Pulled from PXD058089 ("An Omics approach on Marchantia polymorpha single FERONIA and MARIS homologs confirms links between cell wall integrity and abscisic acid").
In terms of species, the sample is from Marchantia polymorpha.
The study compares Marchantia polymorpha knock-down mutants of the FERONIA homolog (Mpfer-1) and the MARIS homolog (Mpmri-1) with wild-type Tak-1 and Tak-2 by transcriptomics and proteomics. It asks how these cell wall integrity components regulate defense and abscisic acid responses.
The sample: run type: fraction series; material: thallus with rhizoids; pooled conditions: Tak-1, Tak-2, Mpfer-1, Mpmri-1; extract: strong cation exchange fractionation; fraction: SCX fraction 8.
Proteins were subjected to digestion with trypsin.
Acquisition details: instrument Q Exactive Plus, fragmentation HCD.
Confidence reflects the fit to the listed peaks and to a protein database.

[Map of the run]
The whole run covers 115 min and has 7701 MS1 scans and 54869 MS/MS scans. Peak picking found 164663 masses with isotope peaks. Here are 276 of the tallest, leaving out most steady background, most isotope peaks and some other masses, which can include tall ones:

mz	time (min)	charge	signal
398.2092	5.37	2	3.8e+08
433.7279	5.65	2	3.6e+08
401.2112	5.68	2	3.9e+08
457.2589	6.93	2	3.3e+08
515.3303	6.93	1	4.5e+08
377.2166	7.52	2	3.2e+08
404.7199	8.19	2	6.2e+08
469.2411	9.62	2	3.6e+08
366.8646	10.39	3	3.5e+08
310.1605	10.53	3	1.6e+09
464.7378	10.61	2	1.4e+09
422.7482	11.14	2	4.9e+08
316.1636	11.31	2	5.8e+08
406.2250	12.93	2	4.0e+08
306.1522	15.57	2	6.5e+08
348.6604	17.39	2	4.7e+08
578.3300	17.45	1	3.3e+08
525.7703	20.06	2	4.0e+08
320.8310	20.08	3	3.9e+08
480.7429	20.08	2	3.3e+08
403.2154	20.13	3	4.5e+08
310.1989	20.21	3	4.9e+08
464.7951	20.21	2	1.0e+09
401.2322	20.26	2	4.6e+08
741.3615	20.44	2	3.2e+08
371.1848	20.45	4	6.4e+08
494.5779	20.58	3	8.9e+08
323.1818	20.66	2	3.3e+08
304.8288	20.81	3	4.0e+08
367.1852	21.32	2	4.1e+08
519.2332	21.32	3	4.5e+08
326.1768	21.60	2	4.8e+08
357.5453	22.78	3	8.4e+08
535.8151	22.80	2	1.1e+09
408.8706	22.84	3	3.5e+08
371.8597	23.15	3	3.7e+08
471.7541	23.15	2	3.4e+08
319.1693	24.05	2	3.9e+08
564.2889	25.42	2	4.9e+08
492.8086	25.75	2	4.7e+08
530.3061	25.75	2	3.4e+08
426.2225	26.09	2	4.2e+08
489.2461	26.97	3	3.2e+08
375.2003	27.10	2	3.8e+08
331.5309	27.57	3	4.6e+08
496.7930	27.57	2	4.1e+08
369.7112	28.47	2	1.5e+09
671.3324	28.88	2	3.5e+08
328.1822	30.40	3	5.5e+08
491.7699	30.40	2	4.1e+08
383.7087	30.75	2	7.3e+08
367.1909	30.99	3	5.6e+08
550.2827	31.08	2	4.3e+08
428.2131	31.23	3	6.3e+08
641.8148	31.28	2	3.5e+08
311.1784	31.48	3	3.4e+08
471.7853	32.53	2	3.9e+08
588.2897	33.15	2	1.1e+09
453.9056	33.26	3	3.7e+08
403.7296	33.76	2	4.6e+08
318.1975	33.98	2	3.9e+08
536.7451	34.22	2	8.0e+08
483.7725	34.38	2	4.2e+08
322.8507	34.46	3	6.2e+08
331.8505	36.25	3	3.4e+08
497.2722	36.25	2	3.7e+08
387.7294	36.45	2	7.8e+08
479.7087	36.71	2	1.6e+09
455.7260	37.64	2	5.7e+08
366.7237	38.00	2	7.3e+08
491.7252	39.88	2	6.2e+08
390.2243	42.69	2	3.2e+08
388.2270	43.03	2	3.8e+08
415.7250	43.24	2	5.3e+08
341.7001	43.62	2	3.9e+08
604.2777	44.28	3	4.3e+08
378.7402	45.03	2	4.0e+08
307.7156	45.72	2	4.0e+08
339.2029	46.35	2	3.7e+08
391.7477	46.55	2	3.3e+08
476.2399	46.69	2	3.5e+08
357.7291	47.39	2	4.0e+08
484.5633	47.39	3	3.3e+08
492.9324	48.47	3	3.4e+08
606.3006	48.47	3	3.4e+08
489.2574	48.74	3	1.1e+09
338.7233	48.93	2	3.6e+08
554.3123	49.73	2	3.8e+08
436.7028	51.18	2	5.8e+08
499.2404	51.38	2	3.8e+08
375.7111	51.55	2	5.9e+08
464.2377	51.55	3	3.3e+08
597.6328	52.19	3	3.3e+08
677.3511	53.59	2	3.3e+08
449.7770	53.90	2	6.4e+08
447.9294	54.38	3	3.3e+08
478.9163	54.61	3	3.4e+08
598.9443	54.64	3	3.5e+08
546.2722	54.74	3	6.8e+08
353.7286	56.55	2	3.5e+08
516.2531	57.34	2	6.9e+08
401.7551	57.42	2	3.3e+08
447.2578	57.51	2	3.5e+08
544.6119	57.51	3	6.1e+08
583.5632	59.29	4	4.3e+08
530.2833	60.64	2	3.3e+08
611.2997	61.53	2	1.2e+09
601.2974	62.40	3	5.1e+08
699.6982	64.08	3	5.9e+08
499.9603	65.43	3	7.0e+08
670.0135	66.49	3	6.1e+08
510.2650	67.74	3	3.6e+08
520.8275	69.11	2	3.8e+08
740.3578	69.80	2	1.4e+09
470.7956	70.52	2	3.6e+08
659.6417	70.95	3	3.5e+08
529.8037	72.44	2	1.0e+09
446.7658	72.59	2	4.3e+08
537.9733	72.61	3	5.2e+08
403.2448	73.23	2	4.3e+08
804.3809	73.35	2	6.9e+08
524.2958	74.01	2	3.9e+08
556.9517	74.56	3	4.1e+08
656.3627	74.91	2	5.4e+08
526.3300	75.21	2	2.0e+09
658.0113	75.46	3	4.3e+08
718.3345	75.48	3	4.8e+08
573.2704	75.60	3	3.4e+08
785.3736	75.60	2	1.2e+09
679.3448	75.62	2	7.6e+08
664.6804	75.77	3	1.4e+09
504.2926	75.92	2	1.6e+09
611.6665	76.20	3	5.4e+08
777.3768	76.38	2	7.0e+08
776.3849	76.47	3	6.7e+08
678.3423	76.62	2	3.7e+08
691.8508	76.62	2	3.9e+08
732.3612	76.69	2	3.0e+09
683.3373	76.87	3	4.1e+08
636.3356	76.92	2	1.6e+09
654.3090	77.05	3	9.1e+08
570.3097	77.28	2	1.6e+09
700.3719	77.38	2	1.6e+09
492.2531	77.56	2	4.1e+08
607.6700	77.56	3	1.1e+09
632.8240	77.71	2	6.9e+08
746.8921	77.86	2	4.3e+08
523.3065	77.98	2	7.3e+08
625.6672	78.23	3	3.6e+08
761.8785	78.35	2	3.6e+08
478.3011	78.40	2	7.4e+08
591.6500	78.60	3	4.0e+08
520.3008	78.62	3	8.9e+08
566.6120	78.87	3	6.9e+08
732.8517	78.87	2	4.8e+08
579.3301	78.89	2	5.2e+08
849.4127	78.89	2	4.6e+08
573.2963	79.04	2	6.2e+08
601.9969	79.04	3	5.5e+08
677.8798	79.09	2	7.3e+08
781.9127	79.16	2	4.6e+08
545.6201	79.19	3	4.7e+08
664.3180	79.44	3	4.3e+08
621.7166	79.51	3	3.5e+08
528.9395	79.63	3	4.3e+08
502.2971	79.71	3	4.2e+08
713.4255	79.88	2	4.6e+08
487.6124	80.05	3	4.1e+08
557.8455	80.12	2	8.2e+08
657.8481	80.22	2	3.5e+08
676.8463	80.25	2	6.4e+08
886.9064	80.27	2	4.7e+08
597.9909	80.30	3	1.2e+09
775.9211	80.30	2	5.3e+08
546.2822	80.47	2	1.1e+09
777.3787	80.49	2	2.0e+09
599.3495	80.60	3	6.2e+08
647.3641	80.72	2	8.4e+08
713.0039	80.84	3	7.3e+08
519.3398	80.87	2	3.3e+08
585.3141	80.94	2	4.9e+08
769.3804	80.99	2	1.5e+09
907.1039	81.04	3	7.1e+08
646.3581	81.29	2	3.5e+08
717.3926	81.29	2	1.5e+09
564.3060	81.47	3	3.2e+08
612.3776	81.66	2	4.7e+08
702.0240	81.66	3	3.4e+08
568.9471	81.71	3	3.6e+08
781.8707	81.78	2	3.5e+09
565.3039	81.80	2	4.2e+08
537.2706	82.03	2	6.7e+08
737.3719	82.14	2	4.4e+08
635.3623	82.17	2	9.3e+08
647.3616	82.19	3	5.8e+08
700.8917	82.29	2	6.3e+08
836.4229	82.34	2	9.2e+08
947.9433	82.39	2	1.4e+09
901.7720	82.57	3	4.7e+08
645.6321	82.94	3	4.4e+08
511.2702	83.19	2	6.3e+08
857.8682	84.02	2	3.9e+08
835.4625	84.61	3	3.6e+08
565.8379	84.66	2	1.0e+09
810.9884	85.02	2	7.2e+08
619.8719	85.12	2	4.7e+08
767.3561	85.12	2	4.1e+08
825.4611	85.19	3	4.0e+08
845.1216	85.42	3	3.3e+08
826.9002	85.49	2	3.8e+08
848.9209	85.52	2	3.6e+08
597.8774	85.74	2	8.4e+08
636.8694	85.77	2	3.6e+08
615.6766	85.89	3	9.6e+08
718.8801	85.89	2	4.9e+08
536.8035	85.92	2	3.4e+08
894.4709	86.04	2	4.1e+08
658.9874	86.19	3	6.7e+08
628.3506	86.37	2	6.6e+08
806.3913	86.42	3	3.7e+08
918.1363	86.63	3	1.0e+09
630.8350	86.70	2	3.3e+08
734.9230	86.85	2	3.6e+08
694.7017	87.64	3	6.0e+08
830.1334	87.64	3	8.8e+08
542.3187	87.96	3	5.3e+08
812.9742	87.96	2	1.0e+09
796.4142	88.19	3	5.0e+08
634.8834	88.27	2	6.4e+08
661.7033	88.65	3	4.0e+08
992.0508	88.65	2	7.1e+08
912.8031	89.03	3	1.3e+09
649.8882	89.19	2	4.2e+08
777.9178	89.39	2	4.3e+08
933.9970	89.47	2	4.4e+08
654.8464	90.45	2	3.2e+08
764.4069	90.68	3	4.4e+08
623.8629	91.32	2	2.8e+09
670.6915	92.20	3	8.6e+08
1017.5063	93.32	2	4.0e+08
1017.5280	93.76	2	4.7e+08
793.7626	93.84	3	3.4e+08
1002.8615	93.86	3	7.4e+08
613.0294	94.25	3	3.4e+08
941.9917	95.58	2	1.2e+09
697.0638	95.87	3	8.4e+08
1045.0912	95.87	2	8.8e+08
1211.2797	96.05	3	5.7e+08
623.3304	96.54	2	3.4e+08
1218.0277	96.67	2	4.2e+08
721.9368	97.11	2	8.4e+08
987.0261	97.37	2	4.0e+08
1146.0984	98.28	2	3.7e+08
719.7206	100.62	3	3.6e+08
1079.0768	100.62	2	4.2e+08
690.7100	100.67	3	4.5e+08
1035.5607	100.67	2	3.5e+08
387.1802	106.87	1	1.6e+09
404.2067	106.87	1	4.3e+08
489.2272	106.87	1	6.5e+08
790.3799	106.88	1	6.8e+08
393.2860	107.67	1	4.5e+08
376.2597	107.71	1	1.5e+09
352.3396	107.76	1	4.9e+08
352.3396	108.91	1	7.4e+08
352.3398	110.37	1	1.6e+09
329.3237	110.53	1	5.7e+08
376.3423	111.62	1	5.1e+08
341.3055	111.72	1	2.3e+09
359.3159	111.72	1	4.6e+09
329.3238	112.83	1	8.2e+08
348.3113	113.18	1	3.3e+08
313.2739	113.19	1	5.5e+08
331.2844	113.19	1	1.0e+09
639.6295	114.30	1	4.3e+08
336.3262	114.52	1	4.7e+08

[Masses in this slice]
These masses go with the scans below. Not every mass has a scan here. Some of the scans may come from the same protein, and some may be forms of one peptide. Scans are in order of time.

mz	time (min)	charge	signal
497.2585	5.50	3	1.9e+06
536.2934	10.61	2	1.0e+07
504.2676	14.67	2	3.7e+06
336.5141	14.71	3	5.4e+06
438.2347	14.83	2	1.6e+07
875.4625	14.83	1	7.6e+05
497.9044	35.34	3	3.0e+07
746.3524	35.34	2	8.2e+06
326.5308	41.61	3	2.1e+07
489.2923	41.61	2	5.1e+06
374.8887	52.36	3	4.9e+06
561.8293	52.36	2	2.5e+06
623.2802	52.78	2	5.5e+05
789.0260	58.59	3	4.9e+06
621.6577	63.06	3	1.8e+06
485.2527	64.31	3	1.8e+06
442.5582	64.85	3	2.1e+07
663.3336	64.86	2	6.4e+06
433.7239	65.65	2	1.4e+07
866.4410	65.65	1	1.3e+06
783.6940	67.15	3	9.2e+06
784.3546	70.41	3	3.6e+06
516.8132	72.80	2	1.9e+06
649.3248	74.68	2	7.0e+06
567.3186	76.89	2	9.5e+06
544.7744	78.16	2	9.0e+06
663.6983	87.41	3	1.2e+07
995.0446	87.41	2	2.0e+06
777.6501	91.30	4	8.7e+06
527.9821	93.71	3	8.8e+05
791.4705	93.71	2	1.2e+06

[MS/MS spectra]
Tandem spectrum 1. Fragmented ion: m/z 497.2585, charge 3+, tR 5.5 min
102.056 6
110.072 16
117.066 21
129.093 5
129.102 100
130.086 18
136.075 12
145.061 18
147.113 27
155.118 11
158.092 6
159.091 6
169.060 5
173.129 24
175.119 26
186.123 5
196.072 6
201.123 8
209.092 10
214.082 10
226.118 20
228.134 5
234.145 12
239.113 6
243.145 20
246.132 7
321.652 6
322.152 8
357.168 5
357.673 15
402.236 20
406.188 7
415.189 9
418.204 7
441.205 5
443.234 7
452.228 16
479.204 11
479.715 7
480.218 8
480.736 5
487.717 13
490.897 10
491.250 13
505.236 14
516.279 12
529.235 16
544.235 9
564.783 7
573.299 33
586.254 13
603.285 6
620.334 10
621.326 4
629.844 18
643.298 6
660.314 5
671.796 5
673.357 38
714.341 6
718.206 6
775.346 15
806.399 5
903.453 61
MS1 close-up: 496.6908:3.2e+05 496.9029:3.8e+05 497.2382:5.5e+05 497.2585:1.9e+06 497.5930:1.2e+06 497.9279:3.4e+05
First choice: GSSINKPGESNSGKK
How sure: very strong, 99%
Competing matches: n/a
Source protein: Transcription factor CBF/NF-Y/archaeal histone domain-containing protein (AXG93_4804s1000, A0A176VPV5)
Fragment assignments:
* 102.056 = immonium E
* 117.066 = a2+
* 129.102 = y1-H2O+
* 130.086 = y1-NH3+
* 145.061 = b2+
* 147.113 = y1+
* 214.082 = b3-H2O+
* 402.236 = y4-NH3+
* 441.205 = b5-H2O+
* 452.228 = y9++
* 491.250 = precursor-H2O+++
* 516.279 = y10++
* 564.783 = y11-NH3++
* 573.299 = y11++
* 620.334 = y6+
* 621.326 = y12-NH3++
* 629.844 = y12++
* 673.357 = y13++
* 806.399 = y8+
* 903.453 = y9+

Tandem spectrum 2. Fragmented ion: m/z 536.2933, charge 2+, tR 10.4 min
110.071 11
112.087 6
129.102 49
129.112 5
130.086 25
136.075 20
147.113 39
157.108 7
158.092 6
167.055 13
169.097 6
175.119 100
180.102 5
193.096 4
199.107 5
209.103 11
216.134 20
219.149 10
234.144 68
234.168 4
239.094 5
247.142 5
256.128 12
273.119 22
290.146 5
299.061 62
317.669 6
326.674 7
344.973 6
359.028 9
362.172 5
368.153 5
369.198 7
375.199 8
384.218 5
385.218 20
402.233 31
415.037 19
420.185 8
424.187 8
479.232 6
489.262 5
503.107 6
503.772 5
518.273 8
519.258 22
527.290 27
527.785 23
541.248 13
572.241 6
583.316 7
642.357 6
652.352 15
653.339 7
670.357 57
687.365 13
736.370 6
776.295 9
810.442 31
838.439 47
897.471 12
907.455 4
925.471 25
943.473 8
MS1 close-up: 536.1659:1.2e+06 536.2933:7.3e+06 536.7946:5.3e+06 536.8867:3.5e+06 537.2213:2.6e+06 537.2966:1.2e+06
First choice: RVEPTSPASK
How sure: very strong, 99%
Competing matches: n/a
Source protein: PDZ domain-containing protein (Mp_3g23130, A0AAF6B3V1)
Fragment assignments:
* 112.087 = immonium R-NH3
* 129.102 = y1-H2O+
* 129.112 = a1+
* 130.086 = y1-NH3+
* 147.113 = y1+
* 169.097 = internal-PA
* 199.107 = internal-PT
* 216.134 = y2-H2O+
* 234.144 = y2+
* 256.128 = internal-SPA
* 326.674 = b6-H2O++
* 375.199 = b7-H2O++
* 385.218 = b3+
* 402.233 = y4+
* 489.262 = y5+
* 527.290 = precursor-H2O++
* 583.316 = b5+
* 687.365 = y7+
* 810.442 = a8+
* 838.439 = b8+
* 897.471 = y9-H2O+
* 907.455 = b9-H2O+
* 925.471 = b9+

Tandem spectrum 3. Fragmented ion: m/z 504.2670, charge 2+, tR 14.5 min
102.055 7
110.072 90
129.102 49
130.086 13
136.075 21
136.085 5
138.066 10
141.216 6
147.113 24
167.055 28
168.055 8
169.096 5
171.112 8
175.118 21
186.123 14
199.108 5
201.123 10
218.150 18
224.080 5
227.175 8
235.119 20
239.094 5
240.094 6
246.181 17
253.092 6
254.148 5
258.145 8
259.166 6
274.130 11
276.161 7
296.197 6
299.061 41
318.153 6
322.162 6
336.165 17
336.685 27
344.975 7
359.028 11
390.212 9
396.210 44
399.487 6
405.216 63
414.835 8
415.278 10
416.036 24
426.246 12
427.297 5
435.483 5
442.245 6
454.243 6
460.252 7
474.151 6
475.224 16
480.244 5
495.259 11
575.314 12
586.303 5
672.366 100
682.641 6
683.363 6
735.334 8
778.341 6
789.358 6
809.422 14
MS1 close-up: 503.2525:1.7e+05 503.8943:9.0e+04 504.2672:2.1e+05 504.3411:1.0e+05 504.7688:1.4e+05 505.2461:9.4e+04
First choice: TPHPAEVTR
How sure: strong, 95%
Competing matches: n/a
Source protein: Uncharacterized protein (MARPO_0012s0185, A0A2R6XJG1)
Fragment assignments:
* 102.055 = immonium E
* 110.072 = immonium H
* 169.096 = internal-PA
* 171.112 = a2+
* 175.118 = y1+
* 199.108 = b2+
* 201.123 = internal-VT
* 235.119 = internal-PH
* 318.153 = b3-H2O+
* 336.165 = b3+
* 336.685 = y6++
* 396.210 = y7-H2O++
* 405.216 = y7++
* 495.259 = precursor-H2O++
* 575.314 = y5+
* 672.366 = y6+
* 809.422 = y7+

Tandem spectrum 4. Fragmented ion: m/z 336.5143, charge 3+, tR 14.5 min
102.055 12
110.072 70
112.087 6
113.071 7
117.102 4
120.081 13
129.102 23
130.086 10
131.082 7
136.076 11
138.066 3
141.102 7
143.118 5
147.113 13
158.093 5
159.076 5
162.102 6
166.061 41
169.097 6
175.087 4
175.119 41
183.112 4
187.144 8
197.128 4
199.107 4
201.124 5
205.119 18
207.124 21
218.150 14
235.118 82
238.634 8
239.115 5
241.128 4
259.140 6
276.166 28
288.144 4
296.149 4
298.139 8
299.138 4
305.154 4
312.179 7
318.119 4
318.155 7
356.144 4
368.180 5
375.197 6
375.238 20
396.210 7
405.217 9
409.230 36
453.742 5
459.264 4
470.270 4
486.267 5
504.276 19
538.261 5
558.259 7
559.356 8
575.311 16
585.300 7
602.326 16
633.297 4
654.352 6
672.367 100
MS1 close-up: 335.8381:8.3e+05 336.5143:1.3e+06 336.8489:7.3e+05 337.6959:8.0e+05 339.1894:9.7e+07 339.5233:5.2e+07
The same neutral mass as scan 3, in a different charge state and at about the same time. The peaks in common include that scan's b2+, y1+, y5+, y6+ and y7++.
First choice: TPHPAEVTR
How sure: very strong, 99%
Competing matches: n/a
Source protein: Uncharacterized protein (MARPO_0012s0185, A0A2R6XJG1)
Fragment assignments:
* 102.055 = immonium E
* 110.072 = immonium H
* 112.087 = immonium R-NH3
* 141.102 = internal-PA-CO
* 158.093 = y1-NH3+
* 169.097 = internal-PA
* 175.119 = y1+
* 183.112 = internal-VT-H2O
* 199.107 = b2+
* 201.124 = internal-VT
* 207.124 = internal-PH-CO
* 235.118 = internal-PH
* 259.140 = y2-NH3+
* 276.166 = y2+
* 298.139 = internal-PAE
* 318.155 = b3-H2O+
* 375.238 = y3+
* 396.210 = y7-H2O++
* 405.217 = y7++
* 453.742 = y8++
* 486.267 = y4-H2O+
* 504.276 = y4+
* 575.311 = y5+
* 633.297 = b6+
* 654.352 = y6-H2O+
* 672.367 = y6+

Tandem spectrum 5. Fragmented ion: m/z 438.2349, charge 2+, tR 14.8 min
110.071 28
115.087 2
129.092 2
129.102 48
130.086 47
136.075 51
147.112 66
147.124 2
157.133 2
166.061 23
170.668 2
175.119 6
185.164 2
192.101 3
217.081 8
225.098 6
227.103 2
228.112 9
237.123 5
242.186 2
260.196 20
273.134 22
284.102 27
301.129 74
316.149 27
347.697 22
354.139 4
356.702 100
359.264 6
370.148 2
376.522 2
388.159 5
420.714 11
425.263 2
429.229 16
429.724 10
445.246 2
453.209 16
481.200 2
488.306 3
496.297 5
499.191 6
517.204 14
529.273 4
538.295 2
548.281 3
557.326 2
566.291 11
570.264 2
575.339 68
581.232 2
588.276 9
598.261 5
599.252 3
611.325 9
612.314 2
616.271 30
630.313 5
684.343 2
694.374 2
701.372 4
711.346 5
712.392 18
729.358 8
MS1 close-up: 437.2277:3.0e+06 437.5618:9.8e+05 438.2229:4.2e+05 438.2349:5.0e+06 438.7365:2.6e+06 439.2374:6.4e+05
First choice: YHSEVIK
How sure: very strong, 99%
Competing matches: n/a
Source protein: Polysaccharide lyase (Mp_4g01700, A0AAF6B594)
Fragment assignments:
* 110.071 = immonium H
* 129.102 = y1-H2O+
* 130.086 = y1-NH3+
* 136.075 = immonium Y
* 147.112 = y1+
* 217.081 = internal-SE
* 225.098 = internal-HS
* 242.186 = y2-H2O+
* 260.196 = y2+
* 273.134 = a2+
* 301.129 = b2+
* 316.149 = internal-SEV
* 347.697 = y6-H2O++
* 354.139 = internal-HSE
* 356.702 = y6++
* 359.264 = y3+
* 370.148 = b3-H2O+
* 388.159 = b3+
* 429.229 = precursor-H2O++
* 429.724 = precursor-NH3++
* 453.209 = internal-HSEV
* 488.306 = y4+
* 499.191 = b4-H2O+
* 517.204 = b4+
* 557.326 = y5-H2O+
* 575.339 = y5+
* 588.276 = a5+
* 598.261 = b5-H2O+
* 616.271 = b5+
* 711.346 = b6-H2O+
* 712.392 = y6+
* 729.358 = b6+

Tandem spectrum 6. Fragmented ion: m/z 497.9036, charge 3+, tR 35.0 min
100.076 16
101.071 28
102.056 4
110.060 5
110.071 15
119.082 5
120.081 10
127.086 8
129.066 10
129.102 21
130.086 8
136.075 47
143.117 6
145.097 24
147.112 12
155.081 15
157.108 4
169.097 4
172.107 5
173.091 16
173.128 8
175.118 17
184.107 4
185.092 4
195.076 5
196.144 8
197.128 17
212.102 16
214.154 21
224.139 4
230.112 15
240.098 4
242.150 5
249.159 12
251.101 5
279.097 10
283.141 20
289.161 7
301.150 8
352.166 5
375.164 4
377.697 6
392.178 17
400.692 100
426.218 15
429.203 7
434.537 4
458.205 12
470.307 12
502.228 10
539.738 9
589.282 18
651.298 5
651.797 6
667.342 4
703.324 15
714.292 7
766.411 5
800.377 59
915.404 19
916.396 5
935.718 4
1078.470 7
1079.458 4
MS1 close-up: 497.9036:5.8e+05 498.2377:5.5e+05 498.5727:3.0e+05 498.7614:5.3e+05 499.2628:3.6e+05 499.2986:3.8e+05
First choice: ATQIYDPNYHNR
How sure: very strong, 99%
Competing matches: n/a
Source protein: Polysaccharide lyase (Mp_4g01700, A0AAF6B594)
Fragment assignments:
* 101.071 = immonium Q
* 110.071 = immonium H
* 136.075 = immonium Y
* 145.097 = a2+
* 155.081 = b2-H2O+
* 157.108 = y1-H2O+
* 173.091 = b2+
* 175.118 = y1+
* 184.107 = internal-PN-CO
* 212.102 = internal-PN
* 214.154 = internal-QI-CO
* 230.112 = internal-TQ
* 242.150 = internal-QI
* 251.101 = internal-YD-CO
* 279.097 = internal-YD
* 283.141 = b3-H2O+
* 289.161 = y2+
* 301.150 = b3+
* 352.166 = y5++
* 375.164 = internal-PNY
* 392.178 = y6-NH3++
* 400.692 = y6++
* 426.218 = y3+
* 458.205 = y7++
* 539.738 = y8++
* 589.282 = y4+
* 651.298 = y10-H2O++
* 651.797 = y10-NH3++
* 703.324 = y5+
* 800.377 = y6+
* 915.404 = y7+
* 1078.470 = y8+

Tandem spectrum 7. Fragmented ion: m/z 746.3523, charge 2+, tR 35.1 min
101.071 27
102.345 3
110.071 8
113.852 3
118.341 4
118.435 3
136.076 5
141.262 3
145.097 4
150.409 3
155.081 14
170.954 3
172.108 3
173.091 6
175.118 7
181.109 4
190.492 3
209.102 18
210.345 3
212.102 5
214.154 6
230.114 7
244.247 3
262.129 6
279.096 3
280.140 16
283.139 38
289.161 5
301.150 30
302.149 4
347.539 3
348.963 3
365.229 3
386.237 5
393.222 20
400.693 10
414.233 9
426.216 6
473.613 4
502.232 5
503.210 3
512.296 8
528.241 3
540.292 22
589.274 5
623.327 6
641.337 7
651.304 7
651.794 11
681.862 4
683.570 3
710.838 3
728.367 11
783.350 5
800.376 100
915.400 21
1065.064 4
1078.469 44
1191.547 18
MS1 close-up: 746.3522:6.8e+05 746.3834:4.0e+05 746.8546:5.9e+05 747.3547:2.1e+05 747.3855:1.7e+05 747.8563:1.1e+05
Same neutral mass as scan 6, at another charge and at about the same time. The peaks in common include that scan's y1+, y2+, y3+, y4+, y6+, y6++, y7+ and y8+.
First choice: ATQIYDPNYHNR
How sure: very strong, 99%
Competing matches: n/a
Source protein: Polysaccharide lyase (Mp_4g01700, A0AAF6B594)
Fragment assignments:
* 101.071 = immonium Q
* 110.071 = immonium H
* 136.076 = immonium Y
* 145.097 = a2+
* 155.081 = b2-H2O+
* 173.091 = b2+
* 175.118 = y1+
* 212.102 = internal-PN
* 230.114 = internal-TQ
* 279.096 = internal-YD
* 283.139 = b3-H2O+
* 289.161 = y2+
* 301.150 = b3+
* 386.237 = a4+
* 400.693 = y6++
* 414.233 = b4+
* 426.216 = y3+
* 589.274 = y4+
* 651.304 = y10-H2O++
* 651.794 = y10-NH3++
* 710.838 = y11++
* 783.350 = y6-NH3+
* 800.376 = y6+
* 915.400 = y7+
* 1078.469 = y8+
* 1191.547 = y9+

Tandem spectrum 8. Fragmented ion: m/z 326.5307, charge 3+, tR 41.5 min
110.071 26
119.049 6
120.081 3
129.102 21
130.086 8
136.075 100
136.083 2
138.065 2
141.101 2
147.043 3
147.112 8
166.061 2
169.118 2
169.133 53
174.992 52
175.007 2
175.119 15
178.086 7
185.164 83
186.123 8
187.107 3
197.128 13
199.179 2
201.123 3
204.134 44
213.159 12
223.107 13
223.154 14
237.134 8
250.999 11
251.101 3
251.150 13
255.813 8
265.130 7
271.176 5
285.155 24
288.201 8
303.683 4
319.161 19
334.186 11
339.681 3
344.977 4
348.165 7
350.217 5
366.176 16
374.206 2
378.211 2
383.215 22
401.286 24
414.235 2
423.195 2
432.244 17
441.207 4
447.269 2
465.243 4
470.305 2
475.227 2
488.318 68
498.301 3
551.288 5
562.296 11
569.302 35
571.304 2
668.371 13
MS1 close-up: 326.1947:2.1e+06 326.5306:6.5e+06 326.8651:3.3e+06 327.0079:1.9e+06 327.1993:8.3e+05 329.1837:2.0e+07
First choice: LVPVHIDGK
How sure: very strong, 99%
Competing matches: n/a
Source protein: PDZ domain-containing protein (Mp_3g23130, A0AAF6B3V1)
Fragment assignments:
* 110.071 = immonium H
* 129.102 = y1-H2O+
* 130.086 = y1-NH3+
* 147.112 = y1+
* 185.164 = a2+
* 186.123 = y2-H2O+
* 187.107 = y2-NH3+
* 204.134 = y2+
* 213.159 = b2+
* 255.813 = y7+++
* 285.155 = y5++
* 319.161 = y3+
* 334.186 = internal-PVH
* 350.217 = internal-VHI
* 366.176 = internal-HID
* 374.206 = y7-H2O++
* 383.215 = y7++
* 414.235 = y4-H2O+
* 423.195 = internal-HIDG
* 432.244 = y4+
* 447.269 = internal-PVHI
* 465.243 = internal-VHID
* 551.288 = y5-H2O+
* 562.296 = internal-PVHID
* 569.302 = y5+
* 668.371 = y6+

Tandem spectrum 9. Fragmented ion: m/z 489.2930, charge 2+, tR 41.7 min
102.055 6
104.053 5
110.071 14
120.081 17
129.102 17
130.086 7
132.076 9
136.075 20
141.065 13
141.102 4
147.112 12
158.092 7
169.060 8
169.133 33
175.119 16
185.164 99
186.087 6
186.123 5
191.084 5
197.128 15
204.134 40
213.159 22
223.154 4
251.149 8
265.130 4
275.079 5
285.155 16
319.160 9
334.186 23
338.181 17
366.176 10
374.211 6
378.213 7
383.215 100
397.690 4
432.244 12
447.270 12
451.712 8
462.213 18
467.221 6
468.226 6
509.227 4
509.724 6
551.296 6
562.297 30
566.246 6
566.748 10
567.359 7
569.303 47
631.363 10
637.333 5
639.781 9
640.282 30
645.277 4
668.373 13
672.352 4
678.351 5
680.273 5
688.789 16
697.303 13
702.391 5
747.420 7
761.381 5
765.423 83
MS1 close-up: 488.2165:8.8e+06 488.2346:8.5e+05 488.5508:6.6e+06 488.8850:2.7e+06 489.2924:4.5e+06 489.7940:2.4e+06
Same neutral mass as scan 8, at another charge and at about the same time. The peaks in common include scan 8's y1+, y2+, y3+, y4+, y5+, y5++, y6+ and y7++.
First choice: LVPVHIDGK
How sure: very strong, 99%
Competing matches: n/a
Source protein: PDZ domain-containing protein (Mp_3g23130, A0AAF6B3V1)
Fragment assignments:
* 110.071 = immonium H
* 129.102 = y1-H2O+
* 130.086 = y1-NH3+
* 147.112 = y1+
* 169.133 = internal-VP-CO
* 185.164 = a2+
* 186.123 = y2-H2O+
* 197.128 = internal-VP
* 204.134 = y2+
* 213.159 = b2+
* 223.154 = internal-HI-CO
* 251.149 = internal-HI
* 285.155 = y5++
* 319.160 = y3+
* 334.186 = internal-PVH
* 366.176 = internal-HID
* 374.211 = y7-H2O++
* 383.215 = y7++
* 432.244 = y4+
* 447.270 = internal-PVHI
* 551.296 = y5-H2O+
* 562.297 = internal-PVHID
* 569.303 = y5+
* 668.373 = y6+
* 747.420 = y7-H2O+
* 765.423 = y7+

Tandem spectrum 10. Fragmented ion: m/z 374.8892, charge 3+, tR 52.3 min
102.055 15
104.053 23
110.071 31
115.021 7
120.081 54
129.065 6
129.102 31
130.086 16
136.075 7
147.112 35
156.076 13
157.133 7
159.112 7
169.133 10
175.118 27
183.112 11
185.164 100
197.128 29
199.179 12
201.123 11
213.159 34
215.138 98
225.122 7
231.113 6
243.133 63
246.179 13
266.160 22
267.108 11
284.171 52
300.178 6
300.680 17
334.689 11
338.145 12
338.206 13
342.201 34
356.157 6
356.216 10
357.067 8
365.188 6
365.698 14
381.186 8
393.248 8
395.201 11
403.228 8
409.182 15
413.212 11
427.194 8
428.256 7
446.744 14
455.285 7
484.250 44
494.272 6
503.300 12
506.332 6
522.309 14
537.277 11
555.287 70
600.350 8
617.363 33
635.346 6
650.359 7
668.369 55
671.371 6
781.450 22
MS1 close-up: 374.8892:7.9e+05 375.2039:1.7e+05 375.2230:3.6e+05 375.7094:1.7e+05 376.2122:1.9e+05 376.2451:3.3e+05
First choice: VIEILAAEHK
How sure: very strong, 99%
Competing matches: n/a
Source protein: Glycerol-3-phosphate dehydrogenase (AXG93_3337s1090, A0A176W3Q3)
Fragment assignments:
* 102.055 = immonium E
* 110.071 = immonium H
* 129.102 = y1-H2O+
* 130.086 = y1-NH3+
* 147.112 = y1+
* 185.164 = a2+
* 213.159 = b2+
* 215.138 = internal-IE-CO
* 225.122 = internal-IE-H2O
* 243.133 = internal-IE
* 266.160 = y2-H2O+
* 267.108 = internal-EH
* 284.171 = y2+
* 334.689 = y6++
* 338.145 = internal-AEH
* 338.206 = internal-IEI-H2O
* 342.201 = b3+
* 356.216 = internal-IEI
* 395.201 = y3-H2O+
* 409.182 = internal-AAEH
* 413.212 = y3+
* 446.744 = y8-H2O++
* 455.285 = b4+
* 484.250 = y4+
* 537.277 = y5-H2O+
* 555.287 = y5+
* 650.359 = y6-H2O+
* 668.369 = y6+
* 781.450 = y7+

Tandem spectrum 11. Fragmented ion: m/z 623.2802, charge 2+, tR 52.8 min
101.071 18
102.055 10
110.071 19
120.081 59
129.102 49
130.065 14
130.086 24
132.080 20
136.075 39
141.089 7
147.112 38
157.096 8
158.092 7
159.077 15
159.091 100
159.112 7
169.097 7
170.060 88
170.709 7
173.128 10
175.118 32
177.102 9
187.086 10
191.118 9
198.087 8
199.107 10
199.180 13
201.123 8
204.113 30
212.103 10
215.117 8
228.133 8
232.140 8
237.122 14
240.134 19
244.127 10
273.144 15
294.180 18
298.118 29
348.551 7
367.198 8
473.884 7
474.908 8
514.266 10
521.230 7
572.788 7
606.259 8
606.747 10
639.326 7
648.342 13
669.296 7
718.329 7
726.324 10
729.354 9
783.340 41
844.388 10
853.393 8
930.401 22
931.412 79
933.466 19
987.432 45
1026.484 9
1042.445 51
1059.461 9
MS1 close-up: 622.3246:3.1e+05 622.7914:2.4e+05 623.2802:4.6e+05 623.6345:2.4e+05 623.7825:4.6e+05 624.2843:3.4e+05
First choice: WQSDNTGYFK
How sure: very strong, 99%
Competing matches: n/a
Source protein: Polysaccharide lyase (Mp_4g01700, A0AAF6B594)
Fragment assignments:
* 101.071 = immonium Q
* 120.081 = immonium F
* 129.102 = y1-H2O+
* 130.086 = y1-NH3+
* 136.075 = immonium Y
* 147.112 = y1+
* 159.091 = immonium W
* 294.180 = y2+
* 298.118 = b2-NH3+
* 514.266 = y4+
* 521.230 = y9-H2O++
* 729.354 = y6+
* 844.388 = y7+
* 931.412 = y8+
* 1042.445 = y9-NH3+
* 1059.461 = y9+

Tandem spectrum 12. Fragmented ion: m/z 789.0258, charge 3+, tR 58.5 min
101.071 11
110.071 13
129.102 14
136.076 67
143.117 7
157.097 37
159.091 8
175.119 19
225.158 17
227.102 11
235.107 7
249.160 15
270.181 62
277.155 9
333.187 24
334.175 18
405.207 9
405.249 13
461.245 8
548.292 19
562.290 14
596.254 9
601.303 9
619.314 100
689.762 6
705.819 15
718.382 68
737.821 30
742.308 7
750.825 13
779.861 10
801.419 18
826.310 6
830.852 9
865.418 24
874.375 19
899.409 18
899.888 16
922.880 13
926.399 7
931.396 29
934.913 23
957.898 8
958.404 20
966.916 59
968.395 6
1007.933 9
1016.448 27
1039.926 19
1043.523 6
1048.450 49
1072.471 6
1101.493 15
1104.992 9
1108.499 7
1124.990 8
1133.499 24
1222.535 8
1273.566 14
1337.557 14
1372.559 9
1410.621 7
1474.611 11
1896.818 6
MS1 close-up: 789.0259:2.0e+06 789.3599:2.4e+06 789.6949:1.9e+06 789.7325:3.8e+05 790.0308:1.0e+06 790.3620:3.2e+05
First choice: VGLYANSWHDDNQM[Oxidation]VGTQGTR
How sure: very strong, 99%
Competing matches: n/a
Source protein: Polysaccharide lyase (Mp_4g01700, A0AAF6B594)
Fragment assignments:
* 101.071 = immonium Q
* 110.071 = immonium H
* 129.102 = a2+
* 136.076 = immonium Y
* 157.097 = b2+
* 159.091 = immonium W
* 175.119 = y1+
* 235.107 = internal-YA
* 249.160 = internal-LY-CO
* 270.181 = b3+
* 277.155 = internal-LY
* 333.187 = y3+
* 334.175 = internal-GLY
* 461.245 = y4+
* 562.290 = y5+
* 601.303 = b6-NH3+
* 619.314 = y6+
* 705.819 = y13-CH4SO++
* 718.382 = y7+
* 737.821 = y13++
* 742.308 = b13-NH3++
* 750.825 = b13++
* 801.419 = y8-CH4SO+
* 830.852 = y14++
* 865.418 = y8+
* 874.375 = y15++
* 922.880 = y16-NH3++
* 931.396 = y16++
* 934.913 = y17-CH4SO++
* 957.898 = y17-H2O++
* 958.404 = y17-NH3++
* 966.916 = y17++
* 1007.933 = b18-H2O++
* 1016.448 = y18-CH4SO++
* 1039.926 = y18-NH3++
* 1043.523 = y10-CH4SO+
* 1048.450 = y18++
* 1101.493 = y20-CH4SO++
* 1104.992 = y19++
* 1124.990 = y20-NH3++
* 1133.499 = y20++
* 1222.535 = y11+
* 1273.566 = y12-CH4SO+
* 1337.557 = y12+
* 1474.611 = y13+

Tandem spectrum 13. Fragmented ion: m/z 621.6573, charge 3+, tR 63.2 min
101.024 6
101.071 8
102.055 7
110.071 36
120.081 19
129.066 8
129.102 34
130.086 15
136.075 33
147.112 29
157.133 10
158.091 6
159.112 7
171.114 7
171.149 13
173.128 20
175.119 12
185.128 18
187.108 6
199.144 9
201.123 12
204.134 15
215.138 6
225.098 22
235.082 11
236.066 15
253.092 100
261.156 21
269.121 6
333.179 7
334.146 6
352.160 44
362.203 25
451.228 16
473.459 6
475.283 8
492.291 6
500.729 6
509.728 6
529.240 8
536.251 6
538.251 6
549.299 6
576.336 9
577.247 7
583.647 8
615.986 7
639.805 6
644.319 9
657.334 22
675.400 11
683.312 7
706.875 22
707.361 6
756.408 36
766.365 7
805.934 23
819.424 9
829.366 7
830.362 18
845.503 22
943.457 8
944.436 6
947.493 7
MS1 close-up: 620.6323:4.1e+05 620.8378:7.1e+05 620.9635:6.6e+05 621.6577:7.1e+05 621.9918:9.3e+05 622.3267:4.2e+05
First choice: DHVVVTDDHGLVTITGGK
How sure: very strong, 99%
Competing matches: n/a
Source protein: Glycerol-3-phosphate dehydrogenase (AXG93_3337s1090, A0A176W3Q3)
Fragment assignments:
* 110.071 = immonium H
* 129.102 = y1-H2O+
* 130.086 = y1-NH3+
* 147.112 = y1+
* 171.114 = internal-GL
* 171.149 = internal-VV-CO
* 173.128 = internal-VT-CO
* 187.108 = y2-NH3+
* 199.144 = internal-VV
* 201.123 = internal-VT
* 204.134 = y2+
* 215.138 = internal-TI
* 225.098 = a2+
* 235.082 = b2-H2O+
* 253.092 = b2+
* 261.156 = y3+
* 334.146 = b3-H2O+
* 352.160 = b3+
* 362.203 = y4+
* 451.228 = b4+
* 475.283 = y5+
* 500.729 = b9-H2O++
* 509.728 = b9++
* 529.240 = b10-H2O++
* 538.251 = b10++
* 549.299 = y11++
* 576.336 = y6+
* 615.986 = precursor-NH3+++
* 644.319 = b12++
* 657.334 = y13++
* 675.400 = y7+
* 706.875 = y14++
* 756.408 = y15++
* 766.365 = b7+
* 805.934 = y16++
* 845.503 = y9+

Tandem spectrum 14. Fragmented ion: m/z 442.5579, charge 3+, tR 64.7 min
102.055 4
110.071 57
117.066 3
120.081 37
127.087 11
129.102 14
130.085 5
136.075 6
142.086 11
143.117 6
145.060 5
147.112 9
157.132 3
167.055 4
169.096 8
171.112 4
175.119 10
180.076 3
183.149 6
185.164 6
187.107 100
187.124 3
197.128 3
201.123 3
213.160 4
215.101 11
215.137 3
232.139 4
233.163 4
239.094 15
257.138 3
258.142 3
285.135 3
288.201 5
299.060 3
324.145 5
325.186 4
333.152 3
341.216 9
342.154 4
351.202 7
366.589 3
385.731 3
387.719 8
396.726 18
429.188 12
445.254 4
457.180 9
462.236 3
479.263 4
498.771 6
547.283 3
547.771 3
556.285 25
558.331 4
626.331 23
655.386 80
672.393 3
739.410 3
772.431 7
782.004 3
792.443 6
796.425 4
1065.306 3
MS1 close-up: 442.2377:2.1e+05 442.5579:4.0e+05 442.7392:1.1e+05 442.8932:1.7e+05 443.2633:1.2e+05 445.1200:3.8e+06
First choice: DVDGFHPLNVGR
How sure: very strong, 99%
Competing matches: n/a
Source protein: Uncharacterized protein (MARPO_0012s0185, A0A2R6XJG1)
Fragment assignments:
* 110.071 = immonium H
* 120.081 = immonium F
* 175.119 = y1+
* 187.107 = a2+
* 215.101 = b2+
* 232.139 = y2+
* 257.138 = internal-FH-CO
* 285.135 = internal-FH
* 325.186 = internal-PLN
* 342.154 = internal-GFH
* 396.726 = y7++
* 445.254 = y4+
* 457.180 = internal-DGFH
* 498.771 = y9++
* 547.283 = y10-H2O++
* 547.771 = b10++
* 556.285 = y10++
* 558.331 = y5+
* 655.386 = y6+
* 792.443 = y7+

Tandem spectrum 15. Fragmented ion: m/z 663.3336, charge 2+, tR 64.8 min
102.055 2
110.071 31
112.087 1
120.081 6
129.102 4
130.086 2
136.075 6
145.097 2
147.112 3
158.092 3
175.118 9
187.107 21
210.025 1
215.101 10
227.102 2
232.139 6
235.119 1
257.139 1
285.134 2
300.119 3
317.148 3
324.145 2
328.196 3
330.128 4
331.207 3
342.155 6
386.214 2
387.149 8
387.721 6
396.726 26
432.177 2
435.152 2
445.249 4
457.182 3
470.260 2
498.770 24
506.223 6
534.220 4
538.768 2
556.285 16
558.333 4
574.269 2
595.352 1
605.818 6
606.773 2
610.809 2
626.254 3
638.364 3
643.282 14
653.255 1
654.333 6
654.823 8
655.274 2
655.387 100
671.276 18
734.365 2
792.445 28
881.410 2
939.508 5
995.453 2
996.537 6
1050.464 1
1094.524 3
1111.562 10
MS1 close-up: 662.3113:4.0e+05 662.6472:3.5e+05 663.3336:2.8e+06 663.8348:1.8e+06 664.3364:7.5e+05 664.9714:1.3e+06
Same neutral mass as scan 14, in a different charge state and at about the same time. The peaks in common include that scan's y2+, y4+, y5+, y6+, y7+, y7++, y9++ and y10++.
First choice: DVDGFHPLNVGR
How sure: very strong, 99%
Competing matches: n/a
Source protein: Uncharacterized protein (MARPO_0012s0185, A0A2R6XJG1)
Fragment assignments:
* 110.071 = immonium H
* 112.087 = immonium R-NH3
* 120.081 = immonium F
* 158.092 = y1-NH3+
* 175.118 = y1+
* 187.107 = a2+
* 215.101 = b2+
* 232.139 = y2+
* 235.119 = internal-HP
* 257.139 = internal-FH-CO
* 285.134 = internal-FH
* 328.196 = y6++
* 330.128 = b3+
* 331.207 = y3+
* 342.155 = internal-GFH
* 387.149 = b4+
* 396.726 = y7++
* 445.249 = y4+
* 457.182 = internal-DGFH
* 470.260 = y8++
* 498.770 = y9++
* 506.223 = a5+
* 534.220 = b5+
* 556.285 = y10++
* 558.333 = y5+
* 605.818 = y11++
* 638.364 = y6-NH3+
* 643.282 = a6+
* 654.823 = precursor-NH3++
* 655.387 = y6+
* 671.276 = b6+
* 792.445 = y7+
* 881.410 = b8+
* 939.508 = y8+
* 995.453 = b9+
* 996.537 = y9+
* 1094.524 = b10+
* 1111.562 = y10+

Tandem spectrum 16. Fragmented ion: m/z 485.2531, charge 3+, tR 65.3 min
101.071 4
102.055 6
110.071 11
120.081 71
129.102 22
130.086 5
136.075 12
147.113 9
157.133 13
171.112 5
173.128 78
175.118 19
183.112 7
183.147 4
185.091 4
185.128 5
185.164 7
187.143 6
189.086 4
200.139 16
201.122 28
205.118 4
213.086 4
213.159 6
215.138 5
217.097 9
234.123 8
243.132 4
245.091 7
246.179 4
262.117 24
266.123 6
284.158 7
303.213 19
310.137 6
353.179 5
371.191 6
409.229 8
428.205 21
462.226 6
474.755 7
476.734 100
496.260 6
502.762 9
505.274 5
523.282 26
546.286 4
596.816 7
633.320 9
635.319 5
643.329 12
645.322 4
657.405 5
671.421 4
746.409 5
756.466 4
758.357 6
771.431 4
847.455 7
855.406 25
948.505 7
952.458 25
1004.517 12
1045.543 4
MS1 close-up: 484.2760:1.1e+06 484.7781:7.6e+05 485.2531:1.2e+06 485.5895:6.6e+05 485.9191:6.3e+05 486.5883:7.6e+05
First choice: FNFPTTLQSDKR
How sure: very strong, 99%
Competing matches: n/a
Source protein: Polysaccharide lyase (Mp_4g01700, A0AAF6B594)
Fragment assignments:
* 101.071 = immonium Q
* 120.081 = immonium F
* 175.118 = y1+
* 234.123 = a2+
* 245.091 = b2-NH3+
* 262.117 = b2+
* 303.213 = y2+
* 474.755 = y8++
* 505.274 = y4+
* 523.282 = y9++
* 596.816 = y10++
* 633.320 = y5+
* 645.322 = y11-NH3++
* 746.409 = y6+
* 847.455 = y7+
* 948.505 = y8+
* 1045.543 = y9+
Likely co-fragmented peptide: SLSTIPPDFSPHR (3+, m/z 485.25): b2+ 201.122, y3+ 409.229, y4+ 496.260, y5+ 643.329, y6+ 758.357, y7+ 855.406, y8+ 952.458

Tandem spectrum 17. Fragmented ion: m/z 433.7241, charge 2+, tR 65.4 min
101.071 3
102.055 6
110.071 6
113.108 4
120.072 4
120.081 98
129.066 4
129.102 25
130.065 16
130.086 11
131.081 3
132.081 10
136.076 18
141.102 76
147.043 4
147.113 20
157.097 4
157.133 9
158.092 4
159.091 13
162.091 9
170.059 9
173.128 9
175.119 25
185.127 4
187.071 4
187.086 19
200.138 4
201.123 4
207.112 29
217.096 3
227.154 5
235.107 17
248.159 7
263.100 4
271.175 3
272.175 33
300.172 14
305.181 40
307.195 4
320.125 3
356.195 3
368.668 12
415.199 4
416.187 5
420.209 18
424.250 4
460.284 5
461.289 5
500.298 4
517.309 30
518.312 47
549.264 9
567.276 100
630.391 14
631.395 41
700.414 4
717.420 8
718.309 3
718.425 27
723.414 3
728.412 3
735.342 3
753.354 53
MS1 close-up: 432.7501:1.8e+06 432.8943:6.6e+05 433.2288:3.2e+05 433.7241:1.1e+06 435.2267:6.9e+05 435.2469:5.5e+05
First choice: LWFDGTK
How sure: very strong, 99%
Competing matches: n/a
Source protein: Polysaccharide lyase (Mp_4g01700, A0AAF6B594)
Fragment assignments:
* 120.081 = immonium F
* 129.102 = y1-H2O+
* 130.086 = y1-NH3+
* 147.113 = y1+
* 159.091 = immonium W
* 235.107 = internal-FD-CO
* 248.159 = y2+
* 263.100 = internal-FD
* 272.175 = a2+
* 300.172 = b2+
* 305.181 = y3+
* 320.125 = internal-FDG
* 368.668 = y6-NH3++
* 420.209 = y4+
* 549.264 = y5-H2O+
* 567.276 = y5+
* 735.342 = y6-H2O+
* 753.354 = y6+

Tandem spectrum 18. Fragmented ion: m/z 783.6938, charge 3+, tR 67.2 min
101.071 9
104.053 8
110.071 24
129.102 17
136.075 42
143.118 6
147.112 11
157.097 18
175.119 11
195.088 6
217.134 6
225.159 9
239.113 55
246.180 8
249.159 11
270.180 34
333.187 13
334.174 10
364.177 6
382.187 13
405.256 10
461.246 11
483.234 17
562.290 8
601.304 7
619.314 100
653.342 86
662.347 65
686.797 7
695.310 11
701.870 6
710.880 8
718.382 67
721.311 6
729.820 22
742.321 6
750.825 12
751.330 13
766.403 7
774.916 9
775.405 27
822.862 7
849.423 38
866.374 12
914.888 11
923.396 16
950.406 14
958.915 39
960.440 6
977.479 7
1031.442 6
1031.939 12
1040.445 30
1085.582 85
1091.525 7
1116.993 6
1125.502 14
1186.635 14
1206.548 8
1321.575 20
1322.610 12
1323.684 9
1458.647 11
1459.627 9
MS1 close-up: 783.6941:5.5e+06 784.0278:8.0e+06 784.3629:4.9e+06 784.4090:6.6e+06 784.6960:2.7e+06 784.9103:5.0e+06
Against scan 12, this peptide measures about 16.00 Da lighter. Recurring here: scan 12's b3+, b13++, y1+, y3+, y4+, y5+, y6+ and y7+. Shifted by that mass, divided by the ion's charge: that scan's y8+ to 849.423, y11+ to 1206.548, y12+ to 1321.575, y13+ to 1458.647, y13++ to 729.820.
First choice: VGLYANSWHDDNQMVGTQGTR
How sure: very strong, 99%
Competing matches: n/a
Source protein: Polysaccharide lyase (Mp_4g01700, A0AAF6B594)
Fragment assignments:
* 101.071 = immonium Q
* 104.053 = immonium M
* 110.071 = immonium H
* 129.102 = a2+
* 136.075 = immonium Y
* 157.097 = b2+
* 175.119 = y1+
* 270.180 = b3+
* 333.187 = y3+
* 334.174 = internal-GLY
* 461.246 = y4+
* 562.290 = y5+
* 619.314 = y6+
* 686.797 = b12++
* 718.382 = y7+
* 721.311 = y13-NH3++
* 729.820 = y13++
* 750.825 = b13++
* 751.330 = b13++ M+1
* 822.862 = y14++
* 849.423 = y8+
* 866.374 = y15++
* 914.888 = y16-NH3++
* 923.396 = y16++
* 950.406 = y17-NH3++
* 958.915 = y17++
* 977.479 = y9+
* 1031.442 = y18-H2O++
* 1031.939 = y18-NH3++
* 1040.445 = y18++
* 1091.525 = y10+
* 1116.993 = y20-NH3++
* 1125.502 = y20++
* 1206.548 = y11+
* 1321.575 = y12+
* 1458.647 = y13+

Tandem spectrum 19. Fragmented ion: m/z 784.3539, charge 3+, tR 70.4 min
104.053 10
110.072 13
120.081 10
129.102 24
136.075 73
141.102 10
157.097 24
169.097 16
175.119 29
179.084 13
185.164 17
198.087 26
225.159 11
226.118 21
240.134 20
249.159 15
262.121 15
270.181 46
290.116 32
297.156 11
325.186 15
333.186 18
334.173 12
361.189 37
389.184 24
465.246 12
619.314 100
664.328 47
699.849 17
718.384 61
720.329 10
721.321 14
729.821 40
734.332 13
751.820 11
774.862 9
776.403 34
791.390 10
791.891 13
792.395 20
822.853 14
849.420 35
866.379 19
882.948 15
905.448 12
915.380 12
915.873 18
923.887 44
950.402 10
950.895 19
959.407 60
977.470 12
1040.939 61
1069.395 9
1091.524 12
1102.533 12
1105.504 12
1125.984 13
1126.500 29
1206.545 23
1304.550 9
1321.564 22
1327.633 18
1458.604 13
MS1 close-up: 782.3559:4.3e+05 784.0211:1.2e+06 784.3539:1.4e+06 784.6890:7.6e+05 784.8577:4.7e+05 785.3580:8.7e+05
First choice: VGLYAN[Deamidated]SWHDDNQMVGTQGTR via the M+1 peak
How sure: strong, 90%
Competing matches: n/a
Source protein: Polysaccharide lyase (Mp_4g01700, A0AAF6B594)
Fragment assignments:
* 104.053 = immonium M
* 110.072 = immonium H
* 129.102 = a2+
* 136.075 = immonium Y
* 157.097 = b2+
* 175.119 = y1+
* 270.181 = b3+
* 333.186 = y3+
* 334.173 = internal-GLY
* 389.184 = internal-MVGT
* 619.314 = b6+
* 718.384 = y7+
* 729.821 = y13++
* 822.853 = y14++
* 849.420 = y8+
* 866.379 = b15++
* 915.380 = y16-NH3++
* 923.887 = y16++
* 950.402 = y17-H2O++
* 950.895 = y17-NH3++
* 959.407 = y17++
* 977.470 = y9+
* 1040.939 = y18++
* 1091.524 = y10+
* 1125.984 = y20++
* 1126.500 = b10-H2O+
* 1206.545 = y11+
* 1304.550 = y12-NH3+
* 1321.564 = y12+

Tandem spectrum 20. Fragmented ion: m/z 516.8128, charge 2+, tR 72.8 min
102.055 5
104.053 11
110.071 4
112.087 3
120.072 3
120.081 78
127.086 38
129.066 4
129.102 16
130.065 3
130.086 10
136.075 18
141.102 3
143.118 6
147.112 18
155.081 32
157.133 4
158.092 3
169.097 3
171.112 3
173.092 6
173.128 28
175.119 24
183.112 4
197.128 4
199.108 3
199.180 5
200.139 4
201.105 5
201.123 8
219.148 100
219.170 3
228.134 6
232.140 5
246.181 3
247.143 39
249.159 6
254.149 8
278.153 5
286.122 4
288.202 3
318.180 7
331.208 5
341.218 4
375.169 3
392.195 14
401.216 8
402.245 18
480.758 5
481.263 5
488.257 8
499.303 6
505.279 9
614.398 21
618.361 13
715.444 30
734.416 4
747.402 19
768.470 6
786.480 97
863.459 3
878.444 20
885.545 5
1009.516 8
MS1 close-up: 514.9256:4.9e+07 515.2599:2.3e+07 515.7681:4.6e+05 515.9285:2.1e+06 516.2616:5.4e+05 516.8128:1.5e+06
First choice: FVATVLAVGR
How sure: very strong, 99%
Competing matches: n/a
Source protein: PDZ domain-containing protein (Mp_3g23130, A0AAF6B3V1)
Fragment assignments:
* 112.087 = immonium R-NH3
* 120.081 = immonium F
* 143.118 = internal-VA-CO
* 155.081 = internal-AT-H2O
* 158.092 = y1-NH3+
* 171.112 = internal-VA
* 173.092 = internal-AT
* 173.128 = internal-TV-CO
* 175.119 = y1+
* 183.112 = internal-TV-H2O
* 201.123 = internal-TV
* 219.148 = a2+
* 228.134 = internal-AVG
* 232.140 = y2+
* 247.143 = b2+
* 318.180 = b3+
* 331.208 = y3+
* 341.218 = internal-LAVG
* 401.216 = b4-H2O+
* 402.245 = y4+
* 614.398 = y6+
* 715.444 = y7+
* 768.470 = y8-H2O+
* 786.480 = y8+
* 885.545 = y9+

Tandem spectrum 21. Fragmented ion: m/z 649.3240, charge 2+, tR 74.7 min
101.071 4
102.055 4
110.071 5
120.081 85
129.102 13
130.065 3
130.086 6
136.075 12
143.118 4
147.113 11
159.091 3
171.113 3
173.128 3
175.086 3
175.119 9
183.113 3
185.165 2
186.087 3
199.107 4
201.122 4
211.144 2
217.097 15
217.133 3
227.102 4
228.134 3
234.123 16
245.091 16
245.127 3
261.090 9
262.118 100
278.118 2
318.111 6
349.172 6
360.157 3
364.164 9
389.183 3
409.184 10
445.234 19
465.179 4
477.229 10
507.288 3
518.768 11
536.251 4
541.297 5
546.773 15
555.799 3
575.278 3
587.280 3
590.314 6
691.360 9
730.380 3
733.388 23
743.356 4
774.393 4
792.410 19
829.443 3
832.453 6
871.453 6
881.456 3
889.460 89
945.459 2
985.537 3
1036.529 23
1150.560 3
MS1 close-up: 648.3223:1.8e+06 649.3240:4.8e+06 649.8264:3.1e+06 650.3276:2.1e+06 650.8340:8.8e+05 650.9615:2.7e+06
Against scan 16, the neutral mass is about 156.10 Da lighter. The peaks in common include that scan's b2+. Shifted by that mass: scan 16's y2+ to 147.113 (y1+ here), y4+ to 349.172 (y3+ here), y5+ to 477.229 (y4+ here), y6+ to 590.314 (y5+ here), y7+ to 691.360 (y6+ here).
First choice: FNFPTTLQSDK
How sure: very strong, 99%
Competing matches: n/a
Source protein: Polysaccharide lyase (Mp_4g01700, A0AAF6B594)
Fragment assignments:
* 101.071 = immonium Q
* 120.081 = immonium F
* 129.102 = y1-H2O+
* 130.086 = y1-NH3+
* 147.113 = y1+
* 171.113 = internal-PT-CO
* 199.107 = internal-PT
* 217.133 = internal-FP-CO
* 234.123 = a2+
* 245.091 = b2-NH3+
* 245.127 = internal-FP
* 262.118 = b2+
* 349.172 = y3+
* 409.184 = b3+
* 445.234 = y8++
* 477.229 = y4+
* 518.768 = y9++
* 541.297 = internal-PTTLQ
* 590.314 = y5+
* 691.360 = y6+
* 774.393 = y7-H2O+
* 792.410 = y7+
* 871.453 = y8-H2O+
* 889.460 = y8+

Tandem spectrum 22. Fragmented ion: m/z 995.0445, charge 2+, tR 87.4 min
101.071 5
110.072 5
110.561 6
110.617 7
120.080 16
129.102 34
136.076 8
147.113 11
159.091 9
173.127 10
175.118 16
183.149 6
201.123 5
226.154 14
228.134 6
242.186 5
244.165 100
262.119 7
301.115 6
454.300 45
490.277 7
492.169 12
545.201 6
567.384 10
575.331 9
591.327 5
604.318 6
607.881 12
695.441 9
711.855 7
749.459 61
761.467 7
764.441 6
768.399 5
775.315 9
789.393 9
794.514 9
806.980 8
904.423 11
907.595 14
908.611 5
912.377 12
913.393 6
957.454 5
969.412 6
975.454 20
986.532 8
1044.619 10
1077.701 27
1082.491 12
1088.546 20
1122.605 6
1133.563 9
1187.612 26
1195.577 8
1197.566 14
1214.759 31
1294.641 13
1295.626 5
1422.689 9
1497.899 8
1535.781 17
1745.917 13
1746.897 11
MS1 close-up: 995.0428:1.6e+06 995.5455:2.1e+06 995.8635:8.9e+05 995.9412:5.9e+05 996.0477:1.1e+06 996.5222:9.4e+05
First choice: FNDDPSVHGILVQLPLPK
How sure: very strong, 99%
Competing matches: n/a
Source protein: Uncharacterized protein (MARPO_0012s0185, A0A2R6XJG1)
Fragment assignments:
* 101.071 = immonium Q
* 110.072 = immonium H
* 120.080 = immonium F
* 129.102 = y1-H2O+
* 147.113 = y1+
* 226.154 = y2-H2O+
* 228.134 = internal-VQ
* 244.165 = y2+
* 262.119 = b2+
* 454.300 = y4+
* 492.169 = b4+
* 567.384 = y5+
* 591.327 = internal-PSVHGI
* 607.881 = y11++
* 695.441 = y6+
* 711.855 = b13++
* 749.459 = y14++
* 768.399 = b14++
* 775.315 = b7+
* 794.514 = y7+
* 806.980 = y15++
* 907.595 = y8+
* 912.377 = b8+
* 969.412 = b9+
* 986.532 = precursor-NH3++
* 1077.701 = y10+
* 1082.491 = b10+
* 1195.577 = b11+
* 1214.759 = y11+
* 1294.641 = b12+
* 1422.689 = b13+
* 1497.899 = y14+
* 1535.781 = b14+
* 1745.917 = b16+

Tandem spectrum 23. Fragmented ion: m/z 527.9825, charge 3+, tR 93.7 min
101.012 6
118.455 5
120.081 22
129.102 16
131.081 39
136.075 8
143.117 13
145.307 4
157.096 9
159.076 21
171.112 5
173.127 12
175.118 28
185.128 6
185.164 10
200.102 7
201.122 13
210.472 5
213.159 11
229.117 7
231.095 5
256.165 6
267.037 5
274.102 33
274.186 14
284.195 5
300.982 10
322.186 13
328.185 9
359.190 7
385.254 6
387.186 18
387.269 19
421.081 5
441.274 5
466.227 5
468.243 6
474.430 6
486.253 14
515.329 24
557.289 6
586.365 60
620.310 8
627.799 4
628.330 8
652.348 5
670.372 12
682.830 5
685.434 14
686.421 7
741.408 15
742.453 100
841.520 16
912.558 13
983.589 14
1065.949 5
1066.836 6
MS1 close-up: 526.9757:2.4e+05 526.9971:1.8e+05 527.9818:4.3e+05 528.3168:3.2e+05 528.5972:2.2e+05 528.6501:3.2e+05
First choice: SADIVIAAVGVAQLVR
How sure: very strong, 99%
Competing matches: n/a
Source protein: Uncharacterized protein (MARPO_0012s0185, A0A2R6XJG1)
Fragment assignments:
* 129.102 = internal-VG-CO
* 131.081 = a2+
* 143.117 = internal-AV-CO
* 157.096 = internal-VG
* 159.076 = b2+
* 171.112 = internal-AV
* 175.118 = y1+
* 185.128 = internal-IA
* 185.164 = internal-IV-CO
* 200.102 = internal-AQ
* 201.122 = internal-DI-CO
* 213.159 = internal-IV
* 229.117 = internal-DI
* 256.165 = internal-IAA
* 274.102 = b3+
* 274.186 = y2+
* 284.195 = internal-VIA
* 328.185 = internal-DIV
* 359.190 = a4+
* 387.186 = b4+
* 387.269 = y3+
* 468.243 = b5-H2O+
* 486.253 = b5+
* 515.329 = y4+
* 586.365 = y5+
* 670.372 = b7+
* 685.434 = y6+
* 741.408 = b8+
* 742.453 = y7+
* 841.520 = y8+
* 912.558 = y9+
* 983.589 = y10+

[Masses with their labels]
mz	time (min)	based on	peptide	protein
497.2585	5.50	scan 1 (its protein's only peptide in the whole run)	GSSINKPGESNSGKK	Transcription factor CBF/NF-Y/archaeal histone domain-containing protein (A0A176VPV5) (rests on one peptide)
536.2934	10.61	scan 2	RVEPTSPASK	PDZ domain-containing protein (A0AAF6B3V1)
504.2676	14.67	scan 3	TPHPAEVTR	Uncharacterized protein (A0A2R6XJG1)
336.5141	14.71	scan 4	TPHPAEVTR	Uncharacterized protein (A0A2R6XJG1)
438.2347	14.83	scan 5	YHSEVIK	Polysaccharide lyase (A0AAF6B594)
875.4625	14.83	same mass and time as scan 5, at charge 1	YHSEVIK	Polysaccharide lyase (A0AAF6B594)
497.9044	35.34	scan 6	ATQIYDPNYHNR	Polysaccharide lyase (A0AAF6B594)
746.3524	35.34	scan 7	ATQIYDPNYHNR	Polysaccharide lyase (A0AAF6B594)
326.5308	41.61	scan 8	LVPVHIDGK	PDZ domain-containing protein (A0AAF6B3V1)
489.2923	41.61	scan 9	LVPVHIDGK	PDZ domain-containing protein (A0AAF6B3V1)
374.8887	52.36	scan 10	VIEILAAEHK	Glycerol-3-phosphate dehydrogenase (A0A176W3Q3)
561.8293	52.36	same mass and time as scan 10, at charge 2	VIEILAAEHK	Glycerol-3-phosphate dehydrogenase (A0A176W3Q3)
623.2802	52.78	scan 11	WQSDNTGYFK	Polysaccharide lyase (A0AAF6B594)
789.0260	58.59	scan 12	VGLYANSWHDDNQM[Oxidation]VGTQGTR	Polysaccharide lyase (A0AAF6B594)
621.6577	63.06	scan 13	DHVVVTDDHGLVTITGGK	Glycerol-3-phosphate dehydrogenase (A0A176W3Q3)
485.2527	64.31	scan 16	FNFPTTLQSDKR	Polysaccharide lyase (A0AAF6B594)
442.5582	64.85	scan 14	DVDGFHPLNVGR	Uncharacterized protein (A0A2R6XJG1)
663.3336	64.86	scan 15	DVDGFHPLNVGR	Uncharacterized protein (A0A2R6XJG1)
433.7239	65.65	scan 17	LWFDGTK	Polysaccharide lyase (A0AAF6B594)
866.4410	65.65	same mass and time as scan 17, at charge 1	LWFDGTK	Polysaccharide lyase (A0AAF6B594)
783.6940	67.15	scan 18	VGLYANSWHDDNQMVGTQGTR	Polysaccharide lyase (A0AAF6B594)
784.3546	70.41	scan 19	VGLYAN[Deamidated]SWHDDNQMVGTQGTR via the M+1 peak	Polysaccharide lyase (A0AAF6B594)
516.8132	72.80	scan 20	FVATVLAVGR	PDZ domain-containing protein (A0AAF6B3V1)
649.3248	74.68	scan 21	FNFPTTLQSDK	Polysaccharide lyase (A0AAF6B594)
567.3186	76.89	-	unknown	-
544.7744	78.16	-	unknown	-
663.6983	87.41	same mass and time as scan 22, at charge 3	FNDDPSVHGILVQLPLPK	Uncharacterized protein (A0A2R6XJG1)
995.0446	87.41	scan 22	FNDDPSVHGILVQLPLPK	Uncharacterized protein (A0A2R6XJG1)
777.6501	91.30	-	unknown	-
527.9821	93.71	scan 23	SADIVIAAVGVAQLVR	Uncharacterized protein (A0A2R6XJG1)
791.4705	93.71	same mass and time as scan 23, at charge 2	SADIVIAAVGVAQLVR	Uncharacterized protein (A0A2R6XJG1)

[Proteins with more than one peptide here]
- Scans 2, 8, 9 and 20: 3 peptides of PDZ domain-containing protein (Mp_3g23130, A0AAF6B3V1). These scans cover residues 235-244, 409-418 and 486-494 of its 638 residues.
- Scans 3, 4, 14, 15, 22 and 23: 4 peptides of Uncharacterized protein (MARPO_0012s0185, A0A2R6XJG1). These scans cover residues 192-209, 225-236 and 301-325 of its 399 residues.
- Scans 5, 6, 7, 11, 12, 16, 17, 18, 19 and 21: 7 peptides of Polysaccharide lyase (Mp_4g01700, A0AAF6B594). These scans cover residues 113-131, 231-247, 252-263 and 268-288 of its 309 residues.
- Scans 10 and 13: 2 peptides of Glycerol-3-phosphate dehydrogenase (AXG93_3337s1090, A0A176W3Q3). These scans cover residues 421-438 and 586-595 of its 631 residues.